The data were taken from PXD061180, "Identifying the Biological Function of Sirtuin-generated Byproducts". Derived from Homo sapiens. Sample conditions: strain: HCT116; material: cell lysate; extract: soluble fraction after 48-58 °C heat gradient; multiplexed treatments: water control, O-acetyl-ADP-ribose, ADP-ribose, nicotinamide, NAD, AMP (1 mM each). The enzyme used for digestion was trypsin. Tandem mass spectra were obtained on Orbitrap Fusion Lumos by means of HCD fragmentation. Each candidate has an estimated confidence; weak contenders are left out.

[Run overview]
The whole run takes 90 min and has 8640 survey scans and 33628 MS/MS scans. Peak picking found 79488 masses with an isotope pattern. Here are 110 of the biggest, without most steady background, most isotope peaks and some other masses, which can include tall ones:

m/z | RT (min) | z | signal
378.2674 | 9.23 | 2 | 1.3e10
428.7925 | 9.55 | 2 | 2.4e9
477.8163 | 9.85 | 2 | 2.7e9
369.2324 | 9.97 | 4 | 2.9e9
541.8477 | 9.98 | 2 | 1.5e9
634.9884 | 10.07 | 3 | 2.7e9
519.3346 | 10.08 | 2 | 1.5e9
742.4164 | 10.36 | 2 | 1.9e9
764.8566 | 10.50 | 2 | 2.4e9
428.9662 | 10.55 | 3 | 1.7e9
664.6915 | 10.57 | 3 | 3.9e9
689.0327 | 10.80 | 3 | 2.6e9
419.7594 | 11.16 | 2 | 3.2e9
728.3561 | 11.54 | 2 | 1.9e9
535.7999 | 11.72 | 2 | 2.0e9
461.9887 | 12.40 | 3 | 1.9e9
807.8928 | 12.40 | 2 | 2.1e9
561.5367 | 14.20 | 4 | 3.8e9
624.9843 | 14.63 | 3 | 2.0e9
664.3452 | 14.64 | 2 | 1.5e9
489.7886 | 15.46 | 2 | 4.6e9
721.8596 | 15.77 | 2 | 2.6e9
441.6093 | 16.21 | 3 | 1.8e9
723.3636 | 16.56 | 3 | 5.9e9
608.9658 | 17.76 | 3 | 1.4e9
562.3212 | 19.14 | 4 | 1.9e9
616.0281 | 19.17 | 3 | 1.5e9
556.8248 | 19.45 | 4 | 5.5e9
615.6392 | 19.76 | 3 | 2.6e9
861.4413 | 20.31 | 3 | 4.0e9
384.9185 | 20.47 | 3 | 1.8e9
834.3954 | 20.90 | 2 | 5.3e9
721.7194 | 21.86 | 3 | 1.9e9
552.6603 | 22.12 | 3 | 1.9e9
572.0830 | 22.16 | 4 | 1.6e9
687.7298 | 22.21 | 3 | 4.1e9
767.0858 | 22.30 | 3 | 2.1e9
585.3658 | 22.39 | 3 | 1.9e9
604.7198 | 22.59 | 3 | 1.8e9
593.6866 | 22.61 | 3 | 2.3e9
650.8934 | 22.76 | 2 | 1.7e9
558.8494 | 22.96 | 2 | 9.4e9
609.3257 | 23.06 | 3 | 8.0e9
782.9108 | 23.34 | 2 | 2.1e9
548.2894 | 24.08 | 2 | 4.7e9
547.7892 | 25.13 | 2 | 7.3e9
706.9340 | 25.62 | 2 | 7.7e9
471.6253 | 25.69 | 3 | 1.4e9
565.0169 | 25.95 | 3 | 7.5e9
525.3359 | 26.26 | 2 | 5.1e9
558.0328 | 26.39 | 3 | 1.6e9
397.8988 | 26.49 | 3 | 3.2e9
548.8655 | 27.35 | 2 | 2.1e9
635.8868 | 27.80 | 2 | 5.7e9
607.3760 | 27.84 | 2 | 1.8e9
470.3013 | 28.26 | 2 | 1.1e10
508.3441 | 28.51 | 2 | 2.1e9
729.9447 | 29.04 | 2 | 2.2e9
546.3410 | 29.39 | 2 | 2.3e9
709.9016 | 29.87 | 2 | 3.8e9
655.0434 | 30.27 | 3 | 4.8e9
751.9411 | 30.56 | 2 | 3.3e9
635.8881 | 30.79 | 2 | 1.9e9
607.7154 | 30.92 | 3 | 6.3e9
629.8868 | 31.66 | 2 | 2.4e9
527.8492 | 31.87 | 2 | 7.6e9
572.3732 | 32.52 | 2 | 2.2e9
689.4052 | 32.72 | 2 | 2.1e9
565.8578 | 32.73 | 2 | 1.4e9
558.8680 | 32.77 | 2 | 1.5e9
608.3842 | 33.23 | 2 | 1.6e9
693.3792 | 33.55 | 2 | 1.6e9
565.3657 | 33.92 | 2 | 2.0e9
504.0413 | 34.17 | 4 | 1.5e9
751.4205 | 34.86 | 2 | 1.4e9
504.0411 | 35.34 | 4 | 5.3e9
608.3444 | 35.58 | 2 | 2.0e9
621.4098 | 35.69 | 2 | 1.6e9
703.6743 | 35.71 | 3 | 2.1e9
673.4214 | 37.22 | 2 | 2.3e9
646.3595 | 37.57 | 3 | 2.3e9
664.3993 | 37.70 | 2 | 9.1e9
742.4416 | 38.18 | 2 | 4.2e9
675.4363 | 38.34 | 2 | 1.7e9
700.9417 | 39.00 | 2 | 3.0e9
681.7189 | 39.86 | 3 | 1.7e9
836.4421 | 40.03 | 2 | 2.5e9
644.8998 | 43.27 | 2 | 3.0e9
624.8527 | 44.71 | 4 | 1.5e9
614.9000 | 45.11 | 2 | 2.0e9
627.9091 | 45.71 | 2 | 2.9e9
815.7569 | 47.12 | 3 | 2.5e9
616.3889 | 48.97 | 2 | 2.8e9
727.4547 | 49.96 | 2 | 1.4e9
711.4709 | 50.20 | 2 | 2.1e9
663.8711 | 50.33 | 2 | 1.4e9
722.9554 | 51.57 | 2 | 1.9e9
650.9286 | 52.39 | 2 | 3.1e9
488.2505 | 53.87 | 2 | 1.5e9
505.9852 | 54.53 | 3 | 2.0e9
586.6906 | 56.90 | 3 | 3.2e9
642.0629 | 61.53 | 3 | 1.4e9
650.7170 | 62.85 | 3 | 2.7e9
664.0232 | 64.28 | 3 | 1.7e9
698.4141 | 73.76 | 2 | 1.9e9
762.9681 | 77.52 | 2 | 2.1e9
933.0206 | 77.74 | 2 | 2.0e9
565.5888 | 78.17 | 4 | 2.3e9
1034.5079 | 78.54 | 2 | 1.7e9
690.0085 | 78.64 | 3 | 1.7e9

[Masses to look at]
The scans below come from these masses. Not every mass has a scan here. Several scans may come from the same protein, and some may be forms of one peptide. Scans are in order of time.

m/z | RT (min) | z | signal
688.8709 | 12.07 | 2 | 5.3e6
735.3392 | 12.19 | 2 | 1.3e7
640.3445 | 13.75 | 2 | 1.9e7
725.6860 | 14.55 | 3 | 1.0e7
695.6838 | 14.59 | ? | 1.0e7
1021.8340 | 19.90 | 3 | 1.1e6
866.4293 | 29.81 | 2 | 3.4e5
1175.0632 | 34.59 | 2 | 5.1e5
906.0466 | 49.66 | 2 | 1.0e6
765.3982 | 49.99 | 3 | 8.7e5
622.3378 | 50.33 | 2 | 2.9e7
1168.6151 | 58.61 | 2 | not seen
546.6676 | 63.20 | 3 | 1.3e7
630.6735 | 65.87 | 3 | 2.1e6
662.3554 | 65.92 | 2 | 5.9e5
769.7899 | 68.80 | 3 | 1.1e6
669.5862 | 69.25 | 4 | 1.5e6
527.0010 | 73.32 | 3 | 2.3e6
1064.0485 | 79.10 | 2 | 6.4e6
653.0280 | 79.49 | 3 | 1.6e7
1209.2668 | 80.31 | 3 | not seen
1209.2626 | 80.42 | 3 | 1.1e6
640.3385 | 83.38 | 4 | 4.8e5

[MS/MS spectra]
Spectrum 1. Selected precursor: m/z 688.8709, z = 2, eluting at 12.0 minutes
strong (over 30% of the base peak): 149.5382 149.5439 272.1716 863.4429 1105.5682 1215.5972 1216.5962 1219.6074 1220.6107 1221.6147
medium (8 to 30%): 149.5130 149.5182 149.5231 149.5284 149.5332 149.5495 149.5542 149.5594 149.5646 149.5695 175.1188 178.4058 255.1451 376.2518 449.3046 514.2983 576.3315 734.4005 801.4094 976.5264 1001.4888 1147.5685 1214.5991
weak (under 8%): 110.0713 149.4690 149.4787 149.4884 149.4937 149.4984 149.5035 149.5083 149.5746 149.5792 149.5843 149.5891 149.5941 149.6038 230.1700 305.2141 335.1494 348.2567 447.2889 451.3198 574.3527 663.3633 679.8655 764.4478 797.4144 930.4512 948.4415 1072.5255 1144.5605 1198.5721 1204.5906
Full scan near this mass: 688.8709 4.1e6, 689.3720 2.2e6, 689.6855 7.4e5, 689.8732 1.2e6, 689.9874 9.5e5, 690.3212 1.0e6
Candidate peptides:
* [+304.2071]-AAESAEIEPR (99%)
Protein: E3 ubiquitin-protein ligase RAD18 (RAD18, Q9NS91)
Labelled peaks: 272.1716 y2, 863.4429 b6, 1105.5682 b8, 255.1451 y2-NH3, 514.2983 y4, 801.4094 y7, 976.5264 b7, 1001.4888 y9, 376.2518 b1, 175.1188 y1, 576.3315 b3, 734.4005 b5, 663.3633 b4, 679.8655 prec-H2O++, 930.4512 y8, 447.2889 b2, 305.2141 tag ion, 348.2567 a1

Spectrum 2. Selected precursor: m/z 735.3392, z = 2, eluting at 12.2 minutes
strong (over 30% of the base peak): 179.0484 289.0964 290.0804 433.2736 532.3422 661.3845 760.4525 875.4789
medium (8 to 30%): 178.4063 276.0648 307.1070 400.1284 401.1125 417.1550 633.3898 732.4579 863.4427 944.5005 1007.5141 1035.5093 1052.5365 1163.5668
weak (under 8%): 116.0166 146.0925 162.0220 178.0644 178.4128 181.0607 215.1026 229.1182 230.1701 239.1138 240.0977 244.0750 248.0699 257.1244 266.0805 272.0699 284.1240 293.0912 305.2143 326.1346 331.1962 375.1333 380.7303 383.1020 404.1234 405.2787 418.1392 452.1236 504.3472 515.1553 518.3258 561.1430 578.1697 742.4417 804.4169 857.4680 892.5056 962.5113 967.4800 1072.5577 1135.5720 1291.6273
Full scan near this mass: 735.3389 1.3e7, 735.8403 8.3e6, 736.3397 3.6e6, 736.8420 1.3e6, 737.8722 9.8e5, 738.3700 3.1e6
Candidate peptides:
* [+304.2071]-QVEVDC[+57.0215]QQC[+57.0215] (99%)
Protein: Ras-related protein Rap-1A (RAP1A, P62834)
Labelled peaks: 661.3845 b3, 875.4789 b5, 289.0964 y2-H2O, 760.4525 b4, 433.2736 b1, 179.0484 y1, 532.3422 b2, 290.0804 y2-NH3, 1035.5093 b6, 276.0648 internal DC[+57.0215], 1163.5668 b7, 1007.5141 a6, 307.1070 y2, 417.1550 y3-H2O, 633.3898 a3, 732.4579 a4, 404.1234 internal DC[+57.0215]Q, 1135.5720 a7, 418.1392 y3-NH3, 504.3472 a2, 257.1244 internal QQ, 405.2787 a1, 215.1026 internal VD, 305.2143 tag ion, 857.4680 b5-H2O, 742.4417 b4-H2O, 578.1697 y4-NH3, 229.1182 internal VE, 248.0699 internal DC[+57.0215]-CO, 1291.6273 b8, 375.1333 internal VDC[+57.0215]

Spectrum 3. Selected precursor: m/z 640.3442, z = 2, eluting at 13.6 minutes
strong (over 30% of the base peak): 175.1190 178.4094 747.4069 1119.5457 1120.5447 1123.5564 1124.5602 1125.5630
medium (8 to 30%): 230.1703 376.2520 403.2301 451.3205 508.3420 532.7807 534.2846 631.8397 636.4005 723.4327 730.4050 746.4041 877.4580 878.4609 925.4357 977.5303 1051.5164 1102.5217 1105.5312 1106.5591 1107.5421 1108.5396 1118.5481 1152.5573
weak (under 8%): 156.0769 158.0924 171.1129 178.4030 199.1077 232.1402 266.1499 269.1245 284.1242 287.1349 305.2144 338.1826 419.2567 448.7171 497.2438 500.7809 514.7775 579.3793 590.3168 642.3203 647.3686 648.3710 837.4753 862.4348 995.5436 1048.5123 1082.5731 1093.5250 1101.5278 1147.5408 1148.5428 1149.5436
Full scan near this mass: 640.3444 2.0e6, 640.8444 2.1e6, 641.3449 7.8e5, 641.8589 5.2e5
Candidate peptides:
* [+304.2071]-NDLTEVER (90%)
Protein: Proteasome activator complex subunit 4 (PSME4, Q14997)
Labelled peaks: 175.1190 y1, 534.2846 b2, 403.2301 y3, 746.4041 y6, 877.4580 b5, 730.4050 b4-H2O, 305.2144 tag ion, 158.0924 y1-NH3, 287.1349 y2-NH3, 419.2567 b1, 647.3686 b3

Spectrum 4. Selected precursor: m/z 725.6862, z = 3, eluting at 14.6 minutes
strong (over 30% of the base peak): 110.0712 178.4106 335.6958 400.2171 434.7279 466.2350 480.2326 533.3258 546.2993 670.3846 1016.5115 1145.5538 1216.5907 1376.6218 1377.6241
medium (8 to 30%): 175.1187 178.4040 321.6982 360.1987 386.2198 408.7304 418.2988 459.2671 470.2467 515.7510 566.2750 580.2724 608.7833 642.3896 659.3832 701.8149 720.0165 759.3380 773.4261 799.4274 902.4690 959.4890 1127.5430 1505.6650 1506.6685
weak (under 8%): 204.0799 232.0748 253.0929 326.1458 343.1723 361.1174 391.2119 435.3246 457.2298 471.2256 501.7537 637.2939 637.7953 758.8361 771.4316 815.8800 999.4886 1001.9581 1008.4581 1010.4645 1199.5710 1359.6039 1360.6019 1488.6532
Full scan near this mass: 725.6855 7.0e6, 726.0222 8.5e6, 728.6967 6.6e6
Candidate peptides:
* [+304.2071]-LDHEC[+57.0215]AEGGENLSVGQR (99%)
Protein: Multidrug resistance-associated protein 1 (ABCC1, P33527)
Labelled peaks: 1016.5115 y10, 533.3258 b2, 480.2326 b5++, 335.6958 b3++, 400.2171 b4++, 1145.5538 y11, 1216.5907 y12, 110.0712 immonium H, 546.2993 y5, 1377.6241 y13 iso1, 1376.6218 y13, 670.3846 b3, 773.4261 y7, 515.7510 b6++, 959.4890 y9, 360.1987 y3, 580.2724 b7++, 175.1187 y1, 799.4274 b4, 659.3832 y6, 459.2671 y4, 608.7833 b8++, 1506.6685 y14 iso1, 1127.5430 y11-H2O, 720.0165 prec-NH3+++, 902.4690 y8, 642.3896 a3, 759.3380 b11++ iso1, 418.2988 b1, 701.8149 b10++, 1505.6650 y14, 471.2256 b5-H2O++, 361.1174 internal EC[+57.0215]A, 758.8361 b11++, 343.1723 y3-NH3, 999.4886 y10-NH3, 204.0799 internal C[+57.0215]A-CO, 771.4316 a4, 637.7953 b9++ iso1, 637.2939 b9++, 232.0748 internal C[+57.0215]A, 1360.6019 y13-NH3 iso1, 253.0929 internal DH, 391.2119 b4-H2O++, 1359.6039 y13-NH3, 1199.5710 y12-NH3

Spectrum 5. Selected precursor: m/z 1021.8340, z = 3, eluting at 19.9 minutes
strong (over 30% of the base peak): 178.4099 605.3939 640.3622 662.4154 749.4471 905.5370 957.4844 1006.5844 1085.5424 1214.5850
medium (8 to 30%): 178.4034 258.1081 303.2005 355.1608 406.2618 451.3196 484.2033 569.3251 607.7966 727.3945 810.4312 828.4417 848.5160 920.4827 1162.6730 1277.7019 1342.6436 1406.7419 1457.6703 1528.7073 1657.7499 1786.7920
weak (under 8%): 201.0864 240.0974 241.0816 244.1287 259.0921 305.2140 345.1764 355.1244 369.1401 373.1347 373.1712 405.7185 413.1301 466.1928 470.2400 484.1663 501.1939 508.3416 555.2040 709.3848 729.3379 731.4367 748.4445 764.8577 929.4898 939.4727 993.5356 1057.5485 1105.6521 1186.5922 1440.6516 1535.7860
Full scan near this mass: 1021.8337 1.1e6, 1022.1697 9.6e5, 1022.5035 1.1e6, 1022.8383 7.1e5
Candidate peptides:
* [+304.2071]-TYASTEQEQDAEEN[+0.9840]GVTGVSGPGK[+304.2071] (90%)
Protein: Multidrug resistance-associated protein 1 (ABCC1, P33527)
Labelled peaks: 749.4471 y5, 662.4154 y4, 605.3939 y3, 957.4844 b6, 1006.5844 y8, 1085.5424 b7, 1214.5850 b8, 905.5370 y7, 640.3622 b3, 1457.6703 b10, 1528.7073 b11, 828.4417 b5, 727.3945 b4, 1342.6436 b9, 1657.7499 b12, 1277.7019 y11, 303.2005 y3++, 569.3251 b2, 451.3196 y1, 406.2618 b1, 1406.7419 y12, 848.5160 y6, 810.4312 b5-H2O, 1162.6730 y10, 1786.7920 b13, 258.1081 internal EQ, 508.3416 y2, 355.1244 internal EQD-H2O, 1105.6521 y9, 939.4727 b6-H2O, 373.1712 internal N[+0.9840]GVT, 241.0816 internal EE-H2O, 240.0974 internal EQ-H2O, 1057.5485 a7, 305.2140 tag ion, 259.0921 internal EE, 1186.5922 a8, 1535.7860 y13, 1440.6516 b10-NH3, 731.4367 y5-H2O, 244.1287 internal GVS, 345.1764 internal TGVS, 373.1347 internal EQD, 501.1939 internal QEQD, 929.4898 a6, 201.0864 internal AE, 709.3848 b4-H2O

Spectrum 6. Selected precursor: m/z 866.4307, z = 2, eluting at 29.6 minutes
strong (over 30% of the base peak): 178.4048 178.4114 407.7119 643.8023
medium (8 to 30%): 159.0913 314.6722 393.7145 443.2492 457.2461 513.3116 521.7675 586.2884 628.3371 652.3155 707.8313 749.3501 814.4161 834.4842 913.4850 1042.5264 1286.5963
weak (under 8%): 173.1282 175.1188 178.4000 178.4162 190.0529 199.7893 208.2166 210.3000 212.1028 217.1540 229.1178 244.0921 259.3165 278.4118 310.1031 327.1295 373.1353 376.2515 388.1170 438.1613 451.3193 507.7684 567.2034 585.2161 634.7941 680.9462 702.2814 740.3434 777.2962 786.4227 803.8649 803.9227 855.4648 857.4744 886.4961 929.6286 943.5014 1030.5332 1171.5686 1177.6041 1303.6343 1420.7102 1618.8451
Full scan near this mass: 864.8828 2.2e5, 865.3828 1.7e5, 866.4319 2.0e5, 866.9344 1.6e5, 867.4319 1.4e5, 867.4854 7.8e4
Candidate peptides:
* [+304.2071]-AHDWVEEDQTVV (99%)
Protein: Protein NOXP20 (FAM114A1, Q8IWE2)
Labelled peaks: 643.8023 b8++, 521.7675 b6++, 628.3371 b3, 913.4850 b5, 749.3501 b10-H2O++, 814.4161 b4, 586.2884 b7++, 707.8313 b9++, 1286.5963 b8, 1042.5264 b6, 513.3116 b2, 159.0913 immonium W, 376.2515 b1, 373.1353 internal EDQ, 634.7941 b8-H2O++, 1171.5686 b7, 786.4227 a4, 217.1540 y2

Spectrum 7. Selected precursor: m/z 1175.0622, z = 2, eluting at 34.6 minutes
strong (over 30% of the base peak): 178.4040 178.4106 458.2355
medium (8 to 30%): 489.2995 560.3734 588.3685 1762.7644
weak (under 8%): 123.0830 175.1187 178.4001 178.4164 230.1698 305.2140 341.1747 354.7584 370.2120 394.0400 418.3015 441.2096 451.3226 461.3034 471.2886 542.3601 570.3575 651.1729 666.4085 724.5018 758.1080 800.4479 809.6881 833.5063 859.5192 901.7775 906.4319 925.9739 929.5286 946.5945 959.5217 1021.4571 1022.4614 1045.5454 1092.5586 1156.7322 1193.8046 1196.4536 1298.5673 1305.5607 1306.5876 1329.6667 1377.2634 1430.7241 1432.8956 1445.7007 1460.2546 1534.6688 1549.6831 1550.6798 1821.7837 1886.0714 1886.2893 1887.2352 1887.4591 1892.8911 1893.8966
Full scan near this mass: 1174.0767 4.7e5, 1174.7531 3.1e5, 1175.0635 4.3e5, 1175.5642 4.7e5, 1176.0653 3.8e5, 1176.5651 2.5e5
Candidate peptides:
* [+304.2071]-PSVPDSASPADDSFVDPGER (90%)
Protein: SH2/SH3 adapter protein NCK1 (NCK1, P16333)
Labelled peaks: 458.2355 y4, 588.3685 b3, 489.2995 b2, 560.3734 a3, 441.2096 y4-NH3, 906.4319 y8, 305.2140 tag ion, 800.4479 b5, 1045.5454 b8, 570.3575 b3-H2O, 1021.4571 y9, 175.1187 y1, 1549.6831 y15, 461.3034 a2, 471.2886 b2-H2O

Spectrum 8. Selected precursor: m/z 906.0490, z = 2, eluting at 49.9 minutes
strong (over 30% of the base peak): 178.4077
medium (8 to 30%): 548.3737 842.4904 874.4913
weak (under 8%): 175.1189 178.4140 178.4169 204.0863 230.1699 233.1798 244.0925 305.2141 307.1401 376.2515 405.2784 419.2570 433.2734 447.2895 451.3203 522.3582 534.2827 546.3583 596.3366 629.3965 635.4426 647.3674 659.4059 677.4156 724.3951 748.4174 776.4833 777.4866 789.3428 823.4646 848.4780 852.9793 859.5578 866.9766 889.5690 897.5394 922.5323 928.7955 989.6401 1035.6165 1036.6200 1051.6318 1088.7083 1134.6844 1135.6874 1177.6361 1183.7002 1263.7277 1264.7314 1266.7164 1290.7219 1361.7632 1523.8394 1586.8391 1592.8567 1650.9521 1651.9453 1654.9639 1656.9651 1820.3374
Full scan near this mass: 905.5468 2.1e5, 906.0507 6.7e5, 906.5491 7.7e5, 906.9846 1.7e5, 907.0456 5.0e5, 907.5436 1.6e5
Candidate peptides:
* [+304.2071]-QYQVVLVEPK[+304.2071] (99%)
Protein: 2',3'-cyclic-nucleotide 3'-phosphodiesterase (CNP, P09543)
Labelled peaks: 548.3737 y2, 823.4646 b4, 433.2734 b1, 922.5323 b5, 451.3203 y1, 724.3951 b3, 1035.6165 b6, 305.2141 tag ion, 659.4059 y3-H2O, 677.4156 y3, 596.3366 b2, 889.5690 y5, 1134.6844 b7, 1263.7277 b8, 776.4833 y4, 897.5394 prec-NH3++, 405.2784 a1

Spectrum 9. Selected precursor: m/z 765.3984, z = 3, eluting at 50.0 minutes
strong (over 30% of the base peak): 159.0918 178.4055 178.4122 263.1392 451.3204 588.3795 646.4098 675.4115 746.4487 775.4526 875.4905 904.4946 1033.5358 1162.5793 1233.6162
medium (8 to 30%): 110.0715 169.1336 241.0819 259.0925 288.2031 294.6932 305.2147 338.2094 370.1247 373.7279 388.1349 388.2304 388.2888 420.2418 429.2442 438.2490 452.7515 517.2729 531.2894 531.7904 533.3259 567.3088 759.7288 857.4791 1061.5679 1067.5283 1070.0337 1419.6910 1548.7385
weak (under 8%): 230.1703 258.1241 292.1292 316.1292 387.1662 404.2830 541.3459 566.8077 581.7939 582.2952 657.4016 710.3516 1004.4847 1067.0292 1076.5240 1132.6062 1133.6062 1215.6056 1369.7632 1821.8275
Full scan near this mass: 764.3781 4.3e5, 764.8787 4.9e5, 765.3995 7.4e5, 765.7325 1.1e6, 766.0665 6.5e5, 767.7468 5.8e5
Candidate peptides:
* [+304.2071]-DLLEEEEAWEASHK[+304.2071] (99%)
Protein: E3 ubiquitin-protein ligase RAD18 (RAD18, Q9NS91)
Labelled peaks: 451.3204 y1, 159.0918 immonium W, 1233.6162 b8, 588.3795 y2, 775.4526 b4, 675.4115 y3, 646.4098 b3, 746.4487 y4, 1162.5793 b7, 904.4946 b5, 1033.5358 b6, 875.4905 y5, 294.6932 y2++, 259.0925 internal EE, 533.3259 b2, 420.2418 b1, 110.0715 immonium H, 338.2094 y3++, 373.7279 y4++, 1061.5679 y6, 531.7904 y6++ iso1, 438.2490 y5++, 531.2894 y6++, 305.2147 tag ion, 759.7288 prec-NH3+++, 388.1349 internal EEE, 241.0819 internal EE-H2O, 1548.7385 b10, 429.2442 y5-H2O++, 1419.6910 b9, 857.4791 y5-H2O, 567.3088 y7++ iso1, 370.1247 internal EEE-H2O, 258.1241 internal AW, 387.1662 internal EAW, 316.1292 internal WE, 566.8077 y7++, 1133.6062 y7 iso1, 1132.6062 y7, 1215.6056 b8-H2O, 657.4016 y3-H2O

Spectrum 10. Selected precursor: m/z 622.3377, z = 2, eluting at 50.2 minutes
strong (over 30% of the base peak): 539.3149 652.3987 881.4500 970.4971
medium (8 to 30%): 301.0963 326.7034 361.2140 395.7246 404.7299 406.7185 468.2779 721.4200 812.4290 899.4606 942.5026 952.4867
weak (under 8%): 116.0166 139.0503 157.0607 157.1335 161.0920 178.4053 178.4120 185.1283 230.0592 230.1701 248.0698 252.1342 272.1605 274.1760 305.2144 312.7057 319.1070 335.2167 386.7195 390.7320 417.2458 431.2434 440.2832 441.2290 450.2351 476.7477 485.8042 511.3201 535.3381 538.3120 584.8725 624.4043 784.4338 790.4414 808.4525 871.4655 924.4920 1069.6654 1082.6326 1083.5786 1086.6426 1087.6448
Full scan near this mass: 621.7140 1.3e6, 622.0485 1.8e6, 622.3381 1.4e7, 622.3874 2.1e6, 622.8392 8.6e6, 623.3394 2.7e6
Candidate peptides:
* [+304.2071]-YAIC[+57.0215]SALAA (99%)
Protein: Large ribosomal subunit protein uL4 (RPL4, P36578)
Labelled peaks: 539.3149 b2, 652.3987 b3, 970.4971 b6, 881.4500 b5-H2O, 899.4606 b5, 812.4290 b4, 952.4867 b6-H2O, 468.2779 b1, 301.0963 internal C[+57.0215]SA-H2O, 942.5026 a6, 161.0920 y2, 185.1283 internal AI, 157.1335 internal AI-CO, 230.0592 internal C[+57.0215]S-H2O, 624.4043 a3, 319.1070 internal C[+57.0215]SA, 784.4338 a4, 871.4655 a5, 274.1760 y3, 248.0698 internal C[+57.0215]S, 1083.5786 b7, 440.2832 a1, 272.1605 internal SAL, 511.3201 a2, 305.2144 tag ion

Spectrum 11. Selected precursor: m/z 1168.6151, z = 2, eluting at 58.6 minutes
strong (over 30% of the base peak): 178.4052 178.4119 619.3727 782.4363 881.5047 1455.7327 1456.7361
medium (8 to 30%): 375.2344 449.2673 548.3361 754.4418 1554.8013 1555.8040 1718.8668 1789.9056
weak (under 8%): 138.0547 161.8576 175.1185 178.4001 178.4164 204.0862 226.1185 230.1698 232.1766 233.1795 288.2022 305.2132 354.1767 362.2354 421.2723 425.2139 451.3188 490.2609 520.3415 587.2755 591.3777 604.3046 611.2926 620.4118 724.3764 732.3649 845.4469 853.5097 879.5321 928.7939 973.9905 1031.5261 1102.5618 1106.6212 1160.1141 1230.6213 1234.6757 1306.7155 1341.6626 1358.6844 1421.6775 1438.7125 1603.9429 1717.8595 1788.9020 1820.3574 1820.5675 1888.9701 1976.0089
Candidate peptides:
* [+304.2071]-GSVAYVPQQAWIQNDSLR (99%)
Protein: Multidrug resistance-associated protein 1 (ABCC1, P33527)
Labelled peaks: 1456.7361 y12 iso1, 1455.7327 y12, 881.5047 b6, 782.4363 b5, 619.3727 b4, 375.2344 y3, 548.3361 b3, 1555.8040 y13 iso1, 449.2673 b2, 1554.8013 y13, 754.4418 a5, 175.1185 y1, 362.2354 b1, 1102.5618 y9, 1438.7125 y12-NH3, 1717.8595 y14, 1788.9020 y15, 520.3415 a3, 845.4469 y7, 853.5097 a6, 1031.5261 y8, 425.2139 internal PQQA, 611.2926 internal PQQAW, 1230.6213 y10, 288.2022 y2, 732.3649 y6, 354.1767 internal PQQ, 604.3046 y5, 226.1185 internal PQ, 591.3777 a4, 421.2723 a2, 490.2609 y4, 1341.6626 y11-NH3, 724.3764 internal PQQAWI, 1358.6844 y11, 1234.6757 b9, 305.2132 tag ion, 587.2755 y5-NH3, 1160.1141 prec-NH3++, 1106.6212 b8

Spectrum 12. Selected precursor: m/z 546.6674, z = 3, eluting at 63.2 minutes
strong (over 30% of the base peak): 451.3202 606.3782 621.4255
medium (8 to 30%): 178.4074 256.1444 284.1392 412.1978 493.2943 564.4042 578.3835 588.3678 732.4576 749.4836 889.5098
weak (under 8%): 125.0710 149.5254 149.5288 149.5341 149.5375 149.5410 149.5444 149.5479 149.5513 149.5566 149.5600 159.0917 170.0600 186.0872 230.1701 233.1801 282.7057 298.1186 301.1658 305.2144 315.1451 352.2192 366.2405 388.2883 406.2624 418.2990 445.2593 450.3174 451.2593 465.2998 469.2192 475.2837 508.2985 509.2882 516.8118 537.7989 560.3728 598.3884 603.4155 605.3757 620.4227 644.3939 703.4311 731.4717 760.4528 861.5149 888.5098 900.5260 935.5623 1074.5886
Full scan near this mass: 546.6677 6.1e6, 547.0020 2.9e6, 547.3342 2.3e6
Candidate peptides:
* [+304.2071]-TSLPWQGLK[+304.2071] (99%)
Protein: Casein kinase I isoform alpha (CSNK1A1, P48729)
Labelled peaks: 606.3782 b3, 621.4255 y3, 451.3202 y1, 493.2943 b2, 578.3835 a3, 284.1392 internal PW, 588.3678 b3-H2O, 256.1444 internal PW-CO, 564.4042 y2, 732.4576 y4-NH3, 749.4836 y4, 412.1978 internal PWQ, 889.5098 b5, 475.2837 b2-H2O, 861.5149 a5, 406.2624 b1, 935.5623 y5, 315.1451 internal WQ, 305.2144 tag ion, 159.0917 immonium W, 703.4311 b4, 731.4717 y4-H2O, 469.2192 internal PWQG, 186.0872 internal QG, 516.8118 y6++, 465.2998 a2, 508.2985 y6-NH3++, 1074.5886 b7, 603.4155 y3-H2O, 282.7057 y2++

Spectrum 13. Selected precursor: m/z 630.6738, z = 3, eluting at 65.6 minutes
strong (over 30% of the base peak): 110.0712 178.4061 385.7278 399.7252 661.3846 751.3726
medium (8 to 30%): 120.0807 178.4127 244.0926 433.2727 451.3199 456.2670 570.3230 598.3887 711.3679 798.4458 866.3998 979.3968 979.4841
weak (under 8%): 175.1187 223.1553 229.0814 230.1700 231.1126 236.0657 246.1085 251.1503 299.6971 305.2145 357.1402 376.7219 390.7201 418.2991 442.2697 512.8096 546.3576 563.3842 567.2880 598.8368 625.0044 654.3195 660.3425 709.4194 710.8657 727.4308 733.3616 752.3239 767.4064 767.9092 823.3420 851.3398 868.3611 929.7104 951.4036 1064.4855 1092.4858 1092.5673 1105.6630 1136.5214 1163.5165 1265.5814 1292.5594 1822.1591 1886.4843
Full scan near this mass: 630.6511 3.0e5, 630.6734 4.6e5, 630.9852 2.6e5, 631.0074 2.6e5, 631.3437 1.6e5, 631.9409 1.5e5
Candidate peptides:
* [+304.2071]-QLDHLLDPSSFTGR (99%)
Protein: Adenylosuccinate lyase (ADSL, P30566)
Labelled peaks: 751.3726 y7, 399.7252 b4++, 661.3846 b3, 110.0712 immonium H, 979.4841 y9, 866.3998 y8, 570.3230 b7++, 456.2670 b5++, 120.0807 immonium F, 798.4458 b4, 433.2727 b1, 1092.5673 y10, 546.3576 b2, 175.1187 y1, 390.7201 b4-H2O++, 654.3195 y6, 567.2880 y5, 733.3616 y7-H2O, 251.1503 internal HL, 223.1553 internal HL-CO, 512.8096 b6++, 305.2145 tag ion

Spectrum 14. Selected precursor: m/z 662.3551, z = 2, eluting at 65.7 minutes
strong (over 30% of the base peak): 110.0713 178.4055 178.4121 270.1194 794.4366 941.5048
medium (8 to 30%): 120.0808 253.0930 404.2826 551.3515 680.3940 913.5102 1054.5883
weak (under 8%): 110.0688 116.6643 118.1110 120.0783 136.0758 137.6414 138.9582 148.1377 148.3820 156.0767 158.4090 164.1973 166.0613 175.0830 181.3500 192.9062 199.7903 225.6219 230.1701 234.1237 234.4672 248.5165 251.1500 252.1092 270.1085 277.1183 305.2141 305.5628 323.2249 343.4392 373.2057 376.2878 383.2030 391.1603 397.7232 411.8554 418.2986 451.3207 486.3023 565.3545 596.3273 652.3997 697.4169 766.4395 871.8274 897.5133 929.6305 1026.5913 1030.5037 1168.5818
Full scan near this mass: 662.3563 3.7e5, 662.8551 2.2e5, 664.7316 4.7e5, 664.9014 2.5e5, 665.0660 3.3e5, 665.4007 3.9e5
Candidate peptides: no confident match

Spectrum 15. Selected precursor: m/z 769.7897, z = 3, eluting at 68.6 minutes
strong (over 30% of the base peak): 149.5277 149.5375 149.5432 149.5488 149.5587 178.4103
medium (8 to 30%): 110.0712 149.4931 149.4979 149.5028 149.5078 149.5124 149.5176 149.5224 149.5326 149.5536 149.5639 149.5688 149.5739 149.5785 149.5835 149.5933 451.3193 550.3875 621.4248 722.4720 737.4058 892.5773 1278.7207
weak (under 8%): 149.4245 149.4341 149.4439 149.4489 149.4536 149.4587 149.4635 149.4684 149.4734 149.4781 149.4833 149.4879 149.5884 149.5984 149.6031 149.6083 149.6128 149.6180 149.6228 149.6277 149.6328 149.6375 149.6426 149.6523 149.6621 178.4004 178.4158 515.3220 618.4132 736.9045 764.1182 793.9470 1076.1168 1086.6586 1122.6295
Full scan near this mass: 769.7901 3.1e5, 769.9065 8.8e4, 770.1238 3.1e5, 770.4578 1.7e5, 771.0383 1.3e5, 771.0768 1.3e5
Candidate peptides:
* [+304.2071]-SLLSSASATVGHGLTAVK[+304.2071] (90%)
Protein: Protein NOXP20 (FAM114A1, Q8IWE2)
Labelled peaks: 451.3193 y1, 892.5773 y6, 722.4720 y4, 110.0712 immonium H, 550.3875 y2, 1278.7207 b11, 621.4248 y3, 737.4058 b13++ iso1, 764.1182 prec-NH3+++, 736.9045 b13++, 1086.6586 y8, 1122.6295 b9, 515.3220 y7++, 618.4132 b3

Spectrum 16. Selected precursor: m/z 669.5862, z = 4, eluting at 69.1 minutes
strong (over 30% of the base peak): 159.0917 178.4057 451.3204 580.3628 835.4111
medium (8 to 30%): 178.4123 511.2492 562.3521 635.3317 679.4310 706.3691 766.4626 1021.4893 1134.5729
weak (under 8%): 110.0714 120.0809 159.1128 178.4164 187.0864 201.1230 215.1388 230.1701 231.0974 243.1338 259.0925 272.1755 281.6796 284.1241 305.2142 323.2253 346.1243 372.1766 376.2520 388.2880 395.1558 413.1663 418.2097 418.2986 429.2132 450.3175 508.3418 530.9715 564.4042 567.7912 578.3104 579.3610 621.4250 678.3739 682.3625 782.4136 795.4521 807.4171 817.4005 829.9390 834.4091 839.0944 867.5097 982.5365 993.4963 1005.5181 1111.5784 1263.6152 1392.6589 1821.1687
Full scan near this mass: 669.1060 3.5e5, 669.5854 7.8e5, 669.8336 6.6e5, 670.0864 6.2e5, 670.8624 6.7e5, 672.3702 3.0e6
Candidate peptides:
* [+304.2071]-ASDGAEWLEEATEDTSVEK[+304.2071] (99%)
Protein: Ubiquitin-associated domain-containing protein 1 (UBAC1, Q9BSL1)
Labelled peaks: 835.4111 b6, 580.3628 y2, 159.0917 immonium W, 451.3204 y1, 706.3691 b5, 1021.4893 b7, 679.4310 y3, 635.3317 b4, 766.4626 y4, 562.3521 y2-H2O, 1134.5729 b8, 578.3104 b3, 982.5365 y6, 867.5097 y5, 305.2142 tag ion, 243.1338 internal LE, 281.6796 y2-H2O++, 376.2520 b1, 807.4171 a6, 346.1243 internal TED, 231.0974 internal TE, 1263.6152 b9, 259.0925 internal EE, 372.1766 internal LEE, 1111.5784 y7, 993.4963 a7, 817.4005 b6-H2O, 678.3739 a5, 215.1388 internal LE-CO, 429.2132 internal EWL, 1392.6589 b10

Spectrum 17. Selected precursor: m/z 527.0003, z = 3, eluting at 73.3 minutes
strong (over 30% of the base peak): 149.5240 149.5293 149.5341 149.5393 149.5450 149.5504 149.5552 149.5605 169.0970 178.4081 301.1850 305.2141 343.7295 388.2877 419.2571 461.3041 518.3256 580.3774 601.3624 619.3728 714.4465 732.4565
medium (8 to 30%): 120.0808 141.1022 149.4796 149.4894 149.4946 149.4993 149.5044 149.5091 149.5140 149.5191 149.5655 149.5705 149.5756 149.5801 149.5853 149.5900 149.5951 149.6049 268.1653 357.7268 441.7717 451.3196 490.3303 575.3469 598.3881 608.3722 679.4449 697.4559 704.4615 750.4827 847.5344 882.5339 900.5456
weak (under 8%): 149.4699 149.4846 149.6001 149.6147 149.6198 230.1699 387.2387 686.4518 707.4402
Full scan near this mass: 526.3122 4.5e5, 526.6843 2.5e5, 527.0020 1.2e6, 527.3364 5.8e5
Candidate peptides: none found

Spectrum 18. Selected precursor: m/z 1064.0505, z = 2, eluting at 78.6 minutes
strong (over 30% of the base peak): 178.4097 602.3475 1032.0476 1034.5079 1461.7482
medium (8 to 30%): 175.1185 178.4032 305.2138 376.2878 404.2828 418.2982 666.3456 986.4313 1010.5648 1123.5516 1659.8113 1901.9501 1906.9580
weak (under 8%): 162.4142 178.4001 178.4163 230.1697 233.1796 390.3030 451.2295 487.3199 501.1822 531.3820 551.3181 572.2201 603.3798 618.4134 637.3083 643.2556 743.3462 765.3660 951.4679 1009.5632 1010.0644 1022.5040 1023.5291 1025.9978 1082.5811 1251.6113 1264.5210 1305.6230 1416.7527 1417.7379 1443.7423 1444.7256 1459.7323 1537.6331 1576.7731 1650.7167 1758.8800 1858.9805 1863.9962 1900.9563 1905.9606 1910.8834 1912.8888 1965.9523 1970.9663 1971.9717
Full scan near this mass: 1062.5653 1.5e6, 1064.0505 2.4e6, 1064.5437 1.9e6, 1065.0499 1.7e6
Candidate peptides:
* [+304.2071]-VM[+15.9949]DPLQTASVQWFER (99%)
Protein: Adenylosuccinate lyase (ADSL, P30566)
Labelled peaks: 1461.7482 y12, 1032.0476 prec-CH4SO++, 602.3475 b3-CH4SO, 404.2828 b1, 376.2878 a1, 666.3456 b3, 1659.8113 y14-CH4SO, 1123.5516 y9, 175.1185 y1, 305.2138 tag ion, 1576.7731 y13, 1022.5040 y8, 1251.6113 y10, 1444.7256 y12-NH3, 487.3199 b2-CH4SO, 1443.7423 y12-H2O, 951.4679 y7, 765.3660 y5, 637.3083 y4, 551.3181 b2, 451.2295 y3

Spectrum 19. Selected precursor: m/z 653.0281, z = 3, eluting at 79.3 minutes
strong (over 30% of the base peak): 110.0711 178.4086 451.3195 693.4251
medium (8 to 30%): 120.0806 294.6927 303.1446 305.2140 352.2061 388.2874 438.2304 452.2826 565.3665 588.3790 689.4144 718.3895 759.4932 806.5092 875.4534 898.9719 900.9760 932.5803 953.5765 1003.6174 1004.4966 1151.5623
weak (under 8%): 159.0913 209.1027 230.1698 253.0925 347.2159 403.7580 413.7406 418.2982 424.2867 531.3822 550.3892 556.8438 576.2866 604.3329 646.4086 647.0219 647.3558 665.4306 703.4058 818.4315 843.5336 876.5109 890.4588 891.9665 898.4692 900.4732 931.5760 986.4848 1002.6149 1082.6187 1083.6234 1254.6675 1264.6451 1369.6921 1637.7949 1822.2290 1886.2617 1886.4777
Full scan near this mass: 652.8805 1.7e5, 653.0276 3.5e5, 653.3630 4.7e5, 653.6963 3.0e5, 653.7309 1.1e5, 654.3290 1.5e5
Candidate peptides:
* [+304.2071]-FLQLFEGDDHK[+304.2071] (99%)
Protein: Adenylosuccinate lyase (ADSL, P30566)
Labelled peaks: 693.4251 b3, 451.3195 y1, 110.0711 immonium H, 806.5092 b4, 452.2826 b1, 120.0806 immonium F, 294.6927 y2++, 565.3665 b2, 588.3790 y2, 875.4534 y5, 352.2061 y3++, 305.2140 tag ion, 1151.5623 y7, 438.2304 y5++, 1004.4966 y6, 953.5765 b5, 703.4058 y3, 1369.6921 b9, 647.3558 prec-NH3+++, 1083.6234 b6 iso1, 576.2866 y7++, 986.4848 y6-H2O, 1082.6187 b6, 424.2867 a1, 1254.6675 b8, 818.4315 y4, 1264.6451 y8, 253.0925 internal DH, 665.4306 a3, 647.0219 prec-H2O+++

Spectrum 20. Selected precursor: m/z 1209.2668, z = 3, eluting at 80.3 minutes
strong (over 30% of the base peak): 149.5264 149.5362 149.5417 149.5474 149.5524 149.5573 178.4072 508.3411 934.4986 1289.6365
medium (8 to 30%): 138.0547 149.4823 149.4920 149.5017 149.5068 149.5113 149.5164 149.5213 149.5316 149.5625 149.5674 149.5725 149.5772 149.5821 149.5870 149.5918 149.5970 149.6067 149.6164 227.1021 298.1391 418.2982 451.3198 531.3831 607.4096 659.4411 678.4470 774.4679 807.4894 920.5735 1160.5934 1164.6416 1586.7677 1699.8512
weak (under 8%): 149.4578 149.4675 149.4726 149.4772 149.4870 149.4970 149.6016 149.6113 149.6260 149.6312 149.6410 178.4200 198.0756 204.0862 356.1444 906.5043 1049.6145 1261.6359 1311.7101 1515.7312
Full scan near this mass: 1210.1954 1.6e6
Candidate peptides:
* [+304.2071]-ILQDC[+57.0215]PEEPEAINDEEQFDEIEAVGK[+304.2071] (99%)
Protein: SEC14 domain and spectrin repeat-containing protein 1 (SESTD1, Q86VW0)
Labelled peaks: 508.3411 y2, 1289.6365 b8, 934.4986 b5, 607.4096 y3, 678.4470 y4, 807.4894 y5, 774.4679 b4, 418.2982 b1, 451.3198 y1, 298.1391 internal PEA, 1160.5934 b7, 1699.8512 b12, 531.3831 b2, 659.4411 b3, 1164.6416 y8, 920.5735 y6, 1586.7677 b11, 1311.7101 y9, 1515.7312 b10, 356.1444 internal PEE, 906.5043 a5, 1049.6145 y7, 1261.6359 a8

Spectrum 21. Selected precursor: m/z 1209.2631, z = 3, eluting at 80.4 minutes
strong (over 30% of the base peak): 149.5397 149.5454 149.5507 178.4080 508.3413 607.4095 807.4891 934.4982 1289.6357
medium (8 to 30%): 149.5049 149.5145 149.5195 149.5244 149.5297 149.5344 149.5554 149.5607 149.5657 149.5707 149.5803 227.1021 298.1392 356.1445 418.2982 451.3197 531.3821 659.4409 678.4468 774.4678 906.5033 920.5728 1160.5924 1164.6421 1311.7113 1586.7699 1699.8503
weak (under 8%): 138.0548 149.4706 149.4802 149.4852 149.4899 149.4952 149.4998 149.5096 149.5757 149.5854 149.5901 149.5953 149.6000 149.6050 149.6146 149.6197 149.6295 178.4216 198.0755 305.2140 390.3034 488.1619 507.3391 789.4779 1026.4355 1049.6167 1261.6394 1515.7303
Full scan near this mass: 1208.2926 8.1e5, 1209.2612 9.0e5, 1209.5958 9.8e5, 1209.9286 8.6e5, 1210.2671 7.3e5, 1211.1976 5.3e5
Same precursor as scan 20 and at about the same time. Recurring here: that scan's y2, y3, y4, y5, y6, y7, y8 and y9.
Candidate peptides:
* [+304.2071]-ILQDC[+57.0215]PEEPEAINDEEQFDEIEAVGK[+304.2071] (99%)
Protein: SEC14 domain and spectrin repeat-containing protein 1 (SESTD1, Q86VW0)
Labelled peaks: 508.3413 y2, 1289.6357 b8, 934.4982 b5, 807.4891 y5, 607.4095 y3, 678.4468 y4, 774.4678 b4, 418.2982 b1, 1160.5924 b7, 451.3197 y1, 227.1021 internal PE, 531.3821 b2, 298.1392 internal PEA, 920.5728 y6, 1164.6421 y8, 1699.8503 b12, 659.4409 b3, 1586.7699 b11, 1311.7113 y9, 906.5033 a5, 356.1445 internal PEE, 1515.7303 b10, 1261.6394 a8, 1049.6167 y7, 390.3034 a1, 305.2140 tag ion, 789.4779 y5-H2O, 488.1619 internal NDEE

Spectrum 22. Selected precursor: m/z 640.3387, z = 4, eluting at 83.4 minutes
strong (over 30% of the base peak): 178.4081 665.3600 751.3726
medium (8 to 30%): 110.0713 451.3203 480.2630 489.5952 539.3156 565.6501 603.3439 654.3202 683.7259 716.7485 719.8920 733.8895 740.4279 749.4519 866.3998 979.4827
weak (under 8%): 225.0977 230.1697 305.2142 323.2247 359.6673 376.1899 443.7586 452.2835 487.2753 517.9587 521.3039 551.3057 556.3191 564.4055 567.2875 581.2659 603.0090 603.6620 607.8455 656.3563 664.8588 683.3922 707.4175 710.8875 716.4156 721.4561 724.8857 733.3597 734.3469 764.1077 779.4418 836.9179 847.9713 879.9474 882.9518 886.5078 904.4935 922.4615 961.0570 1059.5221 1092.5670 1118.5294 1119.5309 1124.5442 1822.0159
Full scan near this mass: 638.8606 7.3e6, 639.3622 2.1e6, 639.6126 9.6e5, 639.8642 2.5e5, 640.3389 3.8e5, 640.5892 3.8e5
Compared with scan 13, this peptide measures about 668.33 Da heavier. Recurring here: that scan's y5, y6, y7, y8, y9 and y10. Moved by the same mass, divided by the ion's charge: that scan's b4++ to 733.8895 (b10++ here), b7++ to 904.4935 (b13++ here).
Candidate peptides:
* [+304.2071]-FSPIHSQLDHLLDPSSFTGR (99%)
Protein: Adenylosuccinate lyase (ADSL, P30566)
Labelled peaks: 751.3726 y7, 665.3600 b9++, 110.0713 immonium H, 733.8895 b10++, 749.4519 b4, 866.3998 y8, 539.3156 b2, 489.5952 b10+++, 654.3202 y6, 979.4827 y9, 551.3057 b7++, 443.7586 b5++, 567.2875 y5, 376.1899 y7++, 904.4935 b13++, 836.9179 y15++, 607.8455 b8++, 721.4561 a4, 656.3563 b9-H2O++, 452.2835 b1, 1092.5670 y10, 305.2142 tag ion, 521.3039 b2-H2O, 724.8857 b10-H2O++, 487.2753 b6++, 886.5078 b5, 225.0977 internal HS, 734.3469 y7-NH3, 733.3597 y7-H2O

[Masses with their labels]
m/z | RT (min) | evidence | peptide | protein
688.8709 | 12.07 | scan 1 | [+304.2071]-AAESAEIEPR | RAD18
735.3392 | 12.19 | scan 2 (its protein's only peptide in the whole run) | [+304.2071]-QVEVDC[+57.0215]QQC[+57.0215] | RAP1A (rests on one peptide)
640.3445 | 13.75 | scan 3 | [+304.2071]-NDLTEVER | PSME4
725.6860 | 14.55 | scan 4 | [+304.2071]-LDHEC[+57.0215]AEGGENLSVGQR | ABCC1
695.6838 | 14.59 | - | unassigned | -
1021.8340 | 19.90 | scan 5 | [+304.2071]-TYASTEQEQDAEEN[+0.9840]GVTGVSGPGK[+304.2071] | ABCC1
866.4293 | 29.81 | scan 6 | [+304.2071]-AHDWVEEDQTVV | FAM114A1
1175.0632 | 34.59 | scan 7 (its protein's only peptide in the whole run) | [+304.2071]-PSVPDSASPADDSFVDPGER | NCK1 (rests on one peptide)
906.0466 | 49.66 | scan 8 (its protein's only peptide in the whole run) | [+304.2071]-QYQVVLVEPK[+304.2071] | CNP (rests on one peptide)
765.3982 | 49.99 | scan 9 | [+304.2071]-DLLEEEEAWEASHK[+304.2071] | RAD18
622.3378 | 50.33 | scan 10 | [+304.2071]-YAIC[+57.0215]SALAA | RPL4
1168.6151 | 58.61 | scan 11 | [+304.2071]-GSVAYVPQQAWIQNDSLR | ABCC1
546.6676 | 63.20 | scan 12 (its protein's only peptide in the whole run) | [+304.2071]-TSLPWQGLK[+304.2071] | CSNK1A1 (rests on one peptide)
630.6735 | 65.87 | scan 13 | [+304.2071]-QLDHLLDPSSFTGR | ADSL
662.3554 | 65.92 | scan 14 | unassigned | -
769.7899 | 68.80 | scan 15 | [+304.2071]-SLLSSASATVGHGLTAVK[+304.2071] | FAM114A1
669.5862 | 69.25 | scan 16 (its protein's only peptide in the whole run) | [+304.2071]-ASDGAEWLEEATEDTSVEK[+304.2071] | UBAC1 (rests on one peptide)
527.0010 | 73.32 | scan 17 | unassigned | -
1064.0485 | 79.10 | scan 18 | [+304.2071]-VM[+15.9949]DPLQTASVQWFER | ADSL
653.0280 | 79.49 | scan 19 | [+304.2071]-FLQLFEGDDHK[+304.2071] | ADSL
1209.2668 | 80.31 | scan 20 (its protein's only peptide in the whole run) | [+304.2071]-ILQDC[+57.0215]PEEPEAINDEEQFDEIEAVGK[+304.2071] | SESTD1 (rests on one peptide)
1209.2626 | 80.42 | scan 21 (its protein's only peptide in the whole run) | [+304.2071]-ILQDC[+57.0215]PEEPEAINDEEQFDEIEAVGK[+304.2071] | SESTD1 (rests on one peptide)
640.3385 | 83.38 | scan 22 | [+304.2071]-FSPIHSQLDHLLDPSSFTGR | ADSL

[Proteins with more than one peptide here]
- Scans 1 and 9: 2 peptides of E3 ubiquitin-protein ligase RAD18 (RAD18, Q9NS91). These scans cover residues 449-462 and 480-489 of its 495 residues.
- Scans 4, 5 and 11: 3 peptides of Multidrug resistance-associated protein 1 (ABCC1, P33527). These scans cover residues 706-723, 868-891 and 1419-1435 of its 1531 residues.
- Scans 6 and 15: 2 peptides of Protein NOXP20 (FAM114A1, Q8IWE2). These scans cover residues 136-153 and 392-403 of its 563 residues.
- Scans 13, 18, 19 and 22: 4 peptides of Adenylosuccinate lyase (ADSL, P30566). These scans cover residues 208-218, 315-329 and 433-452 of its 484 residues.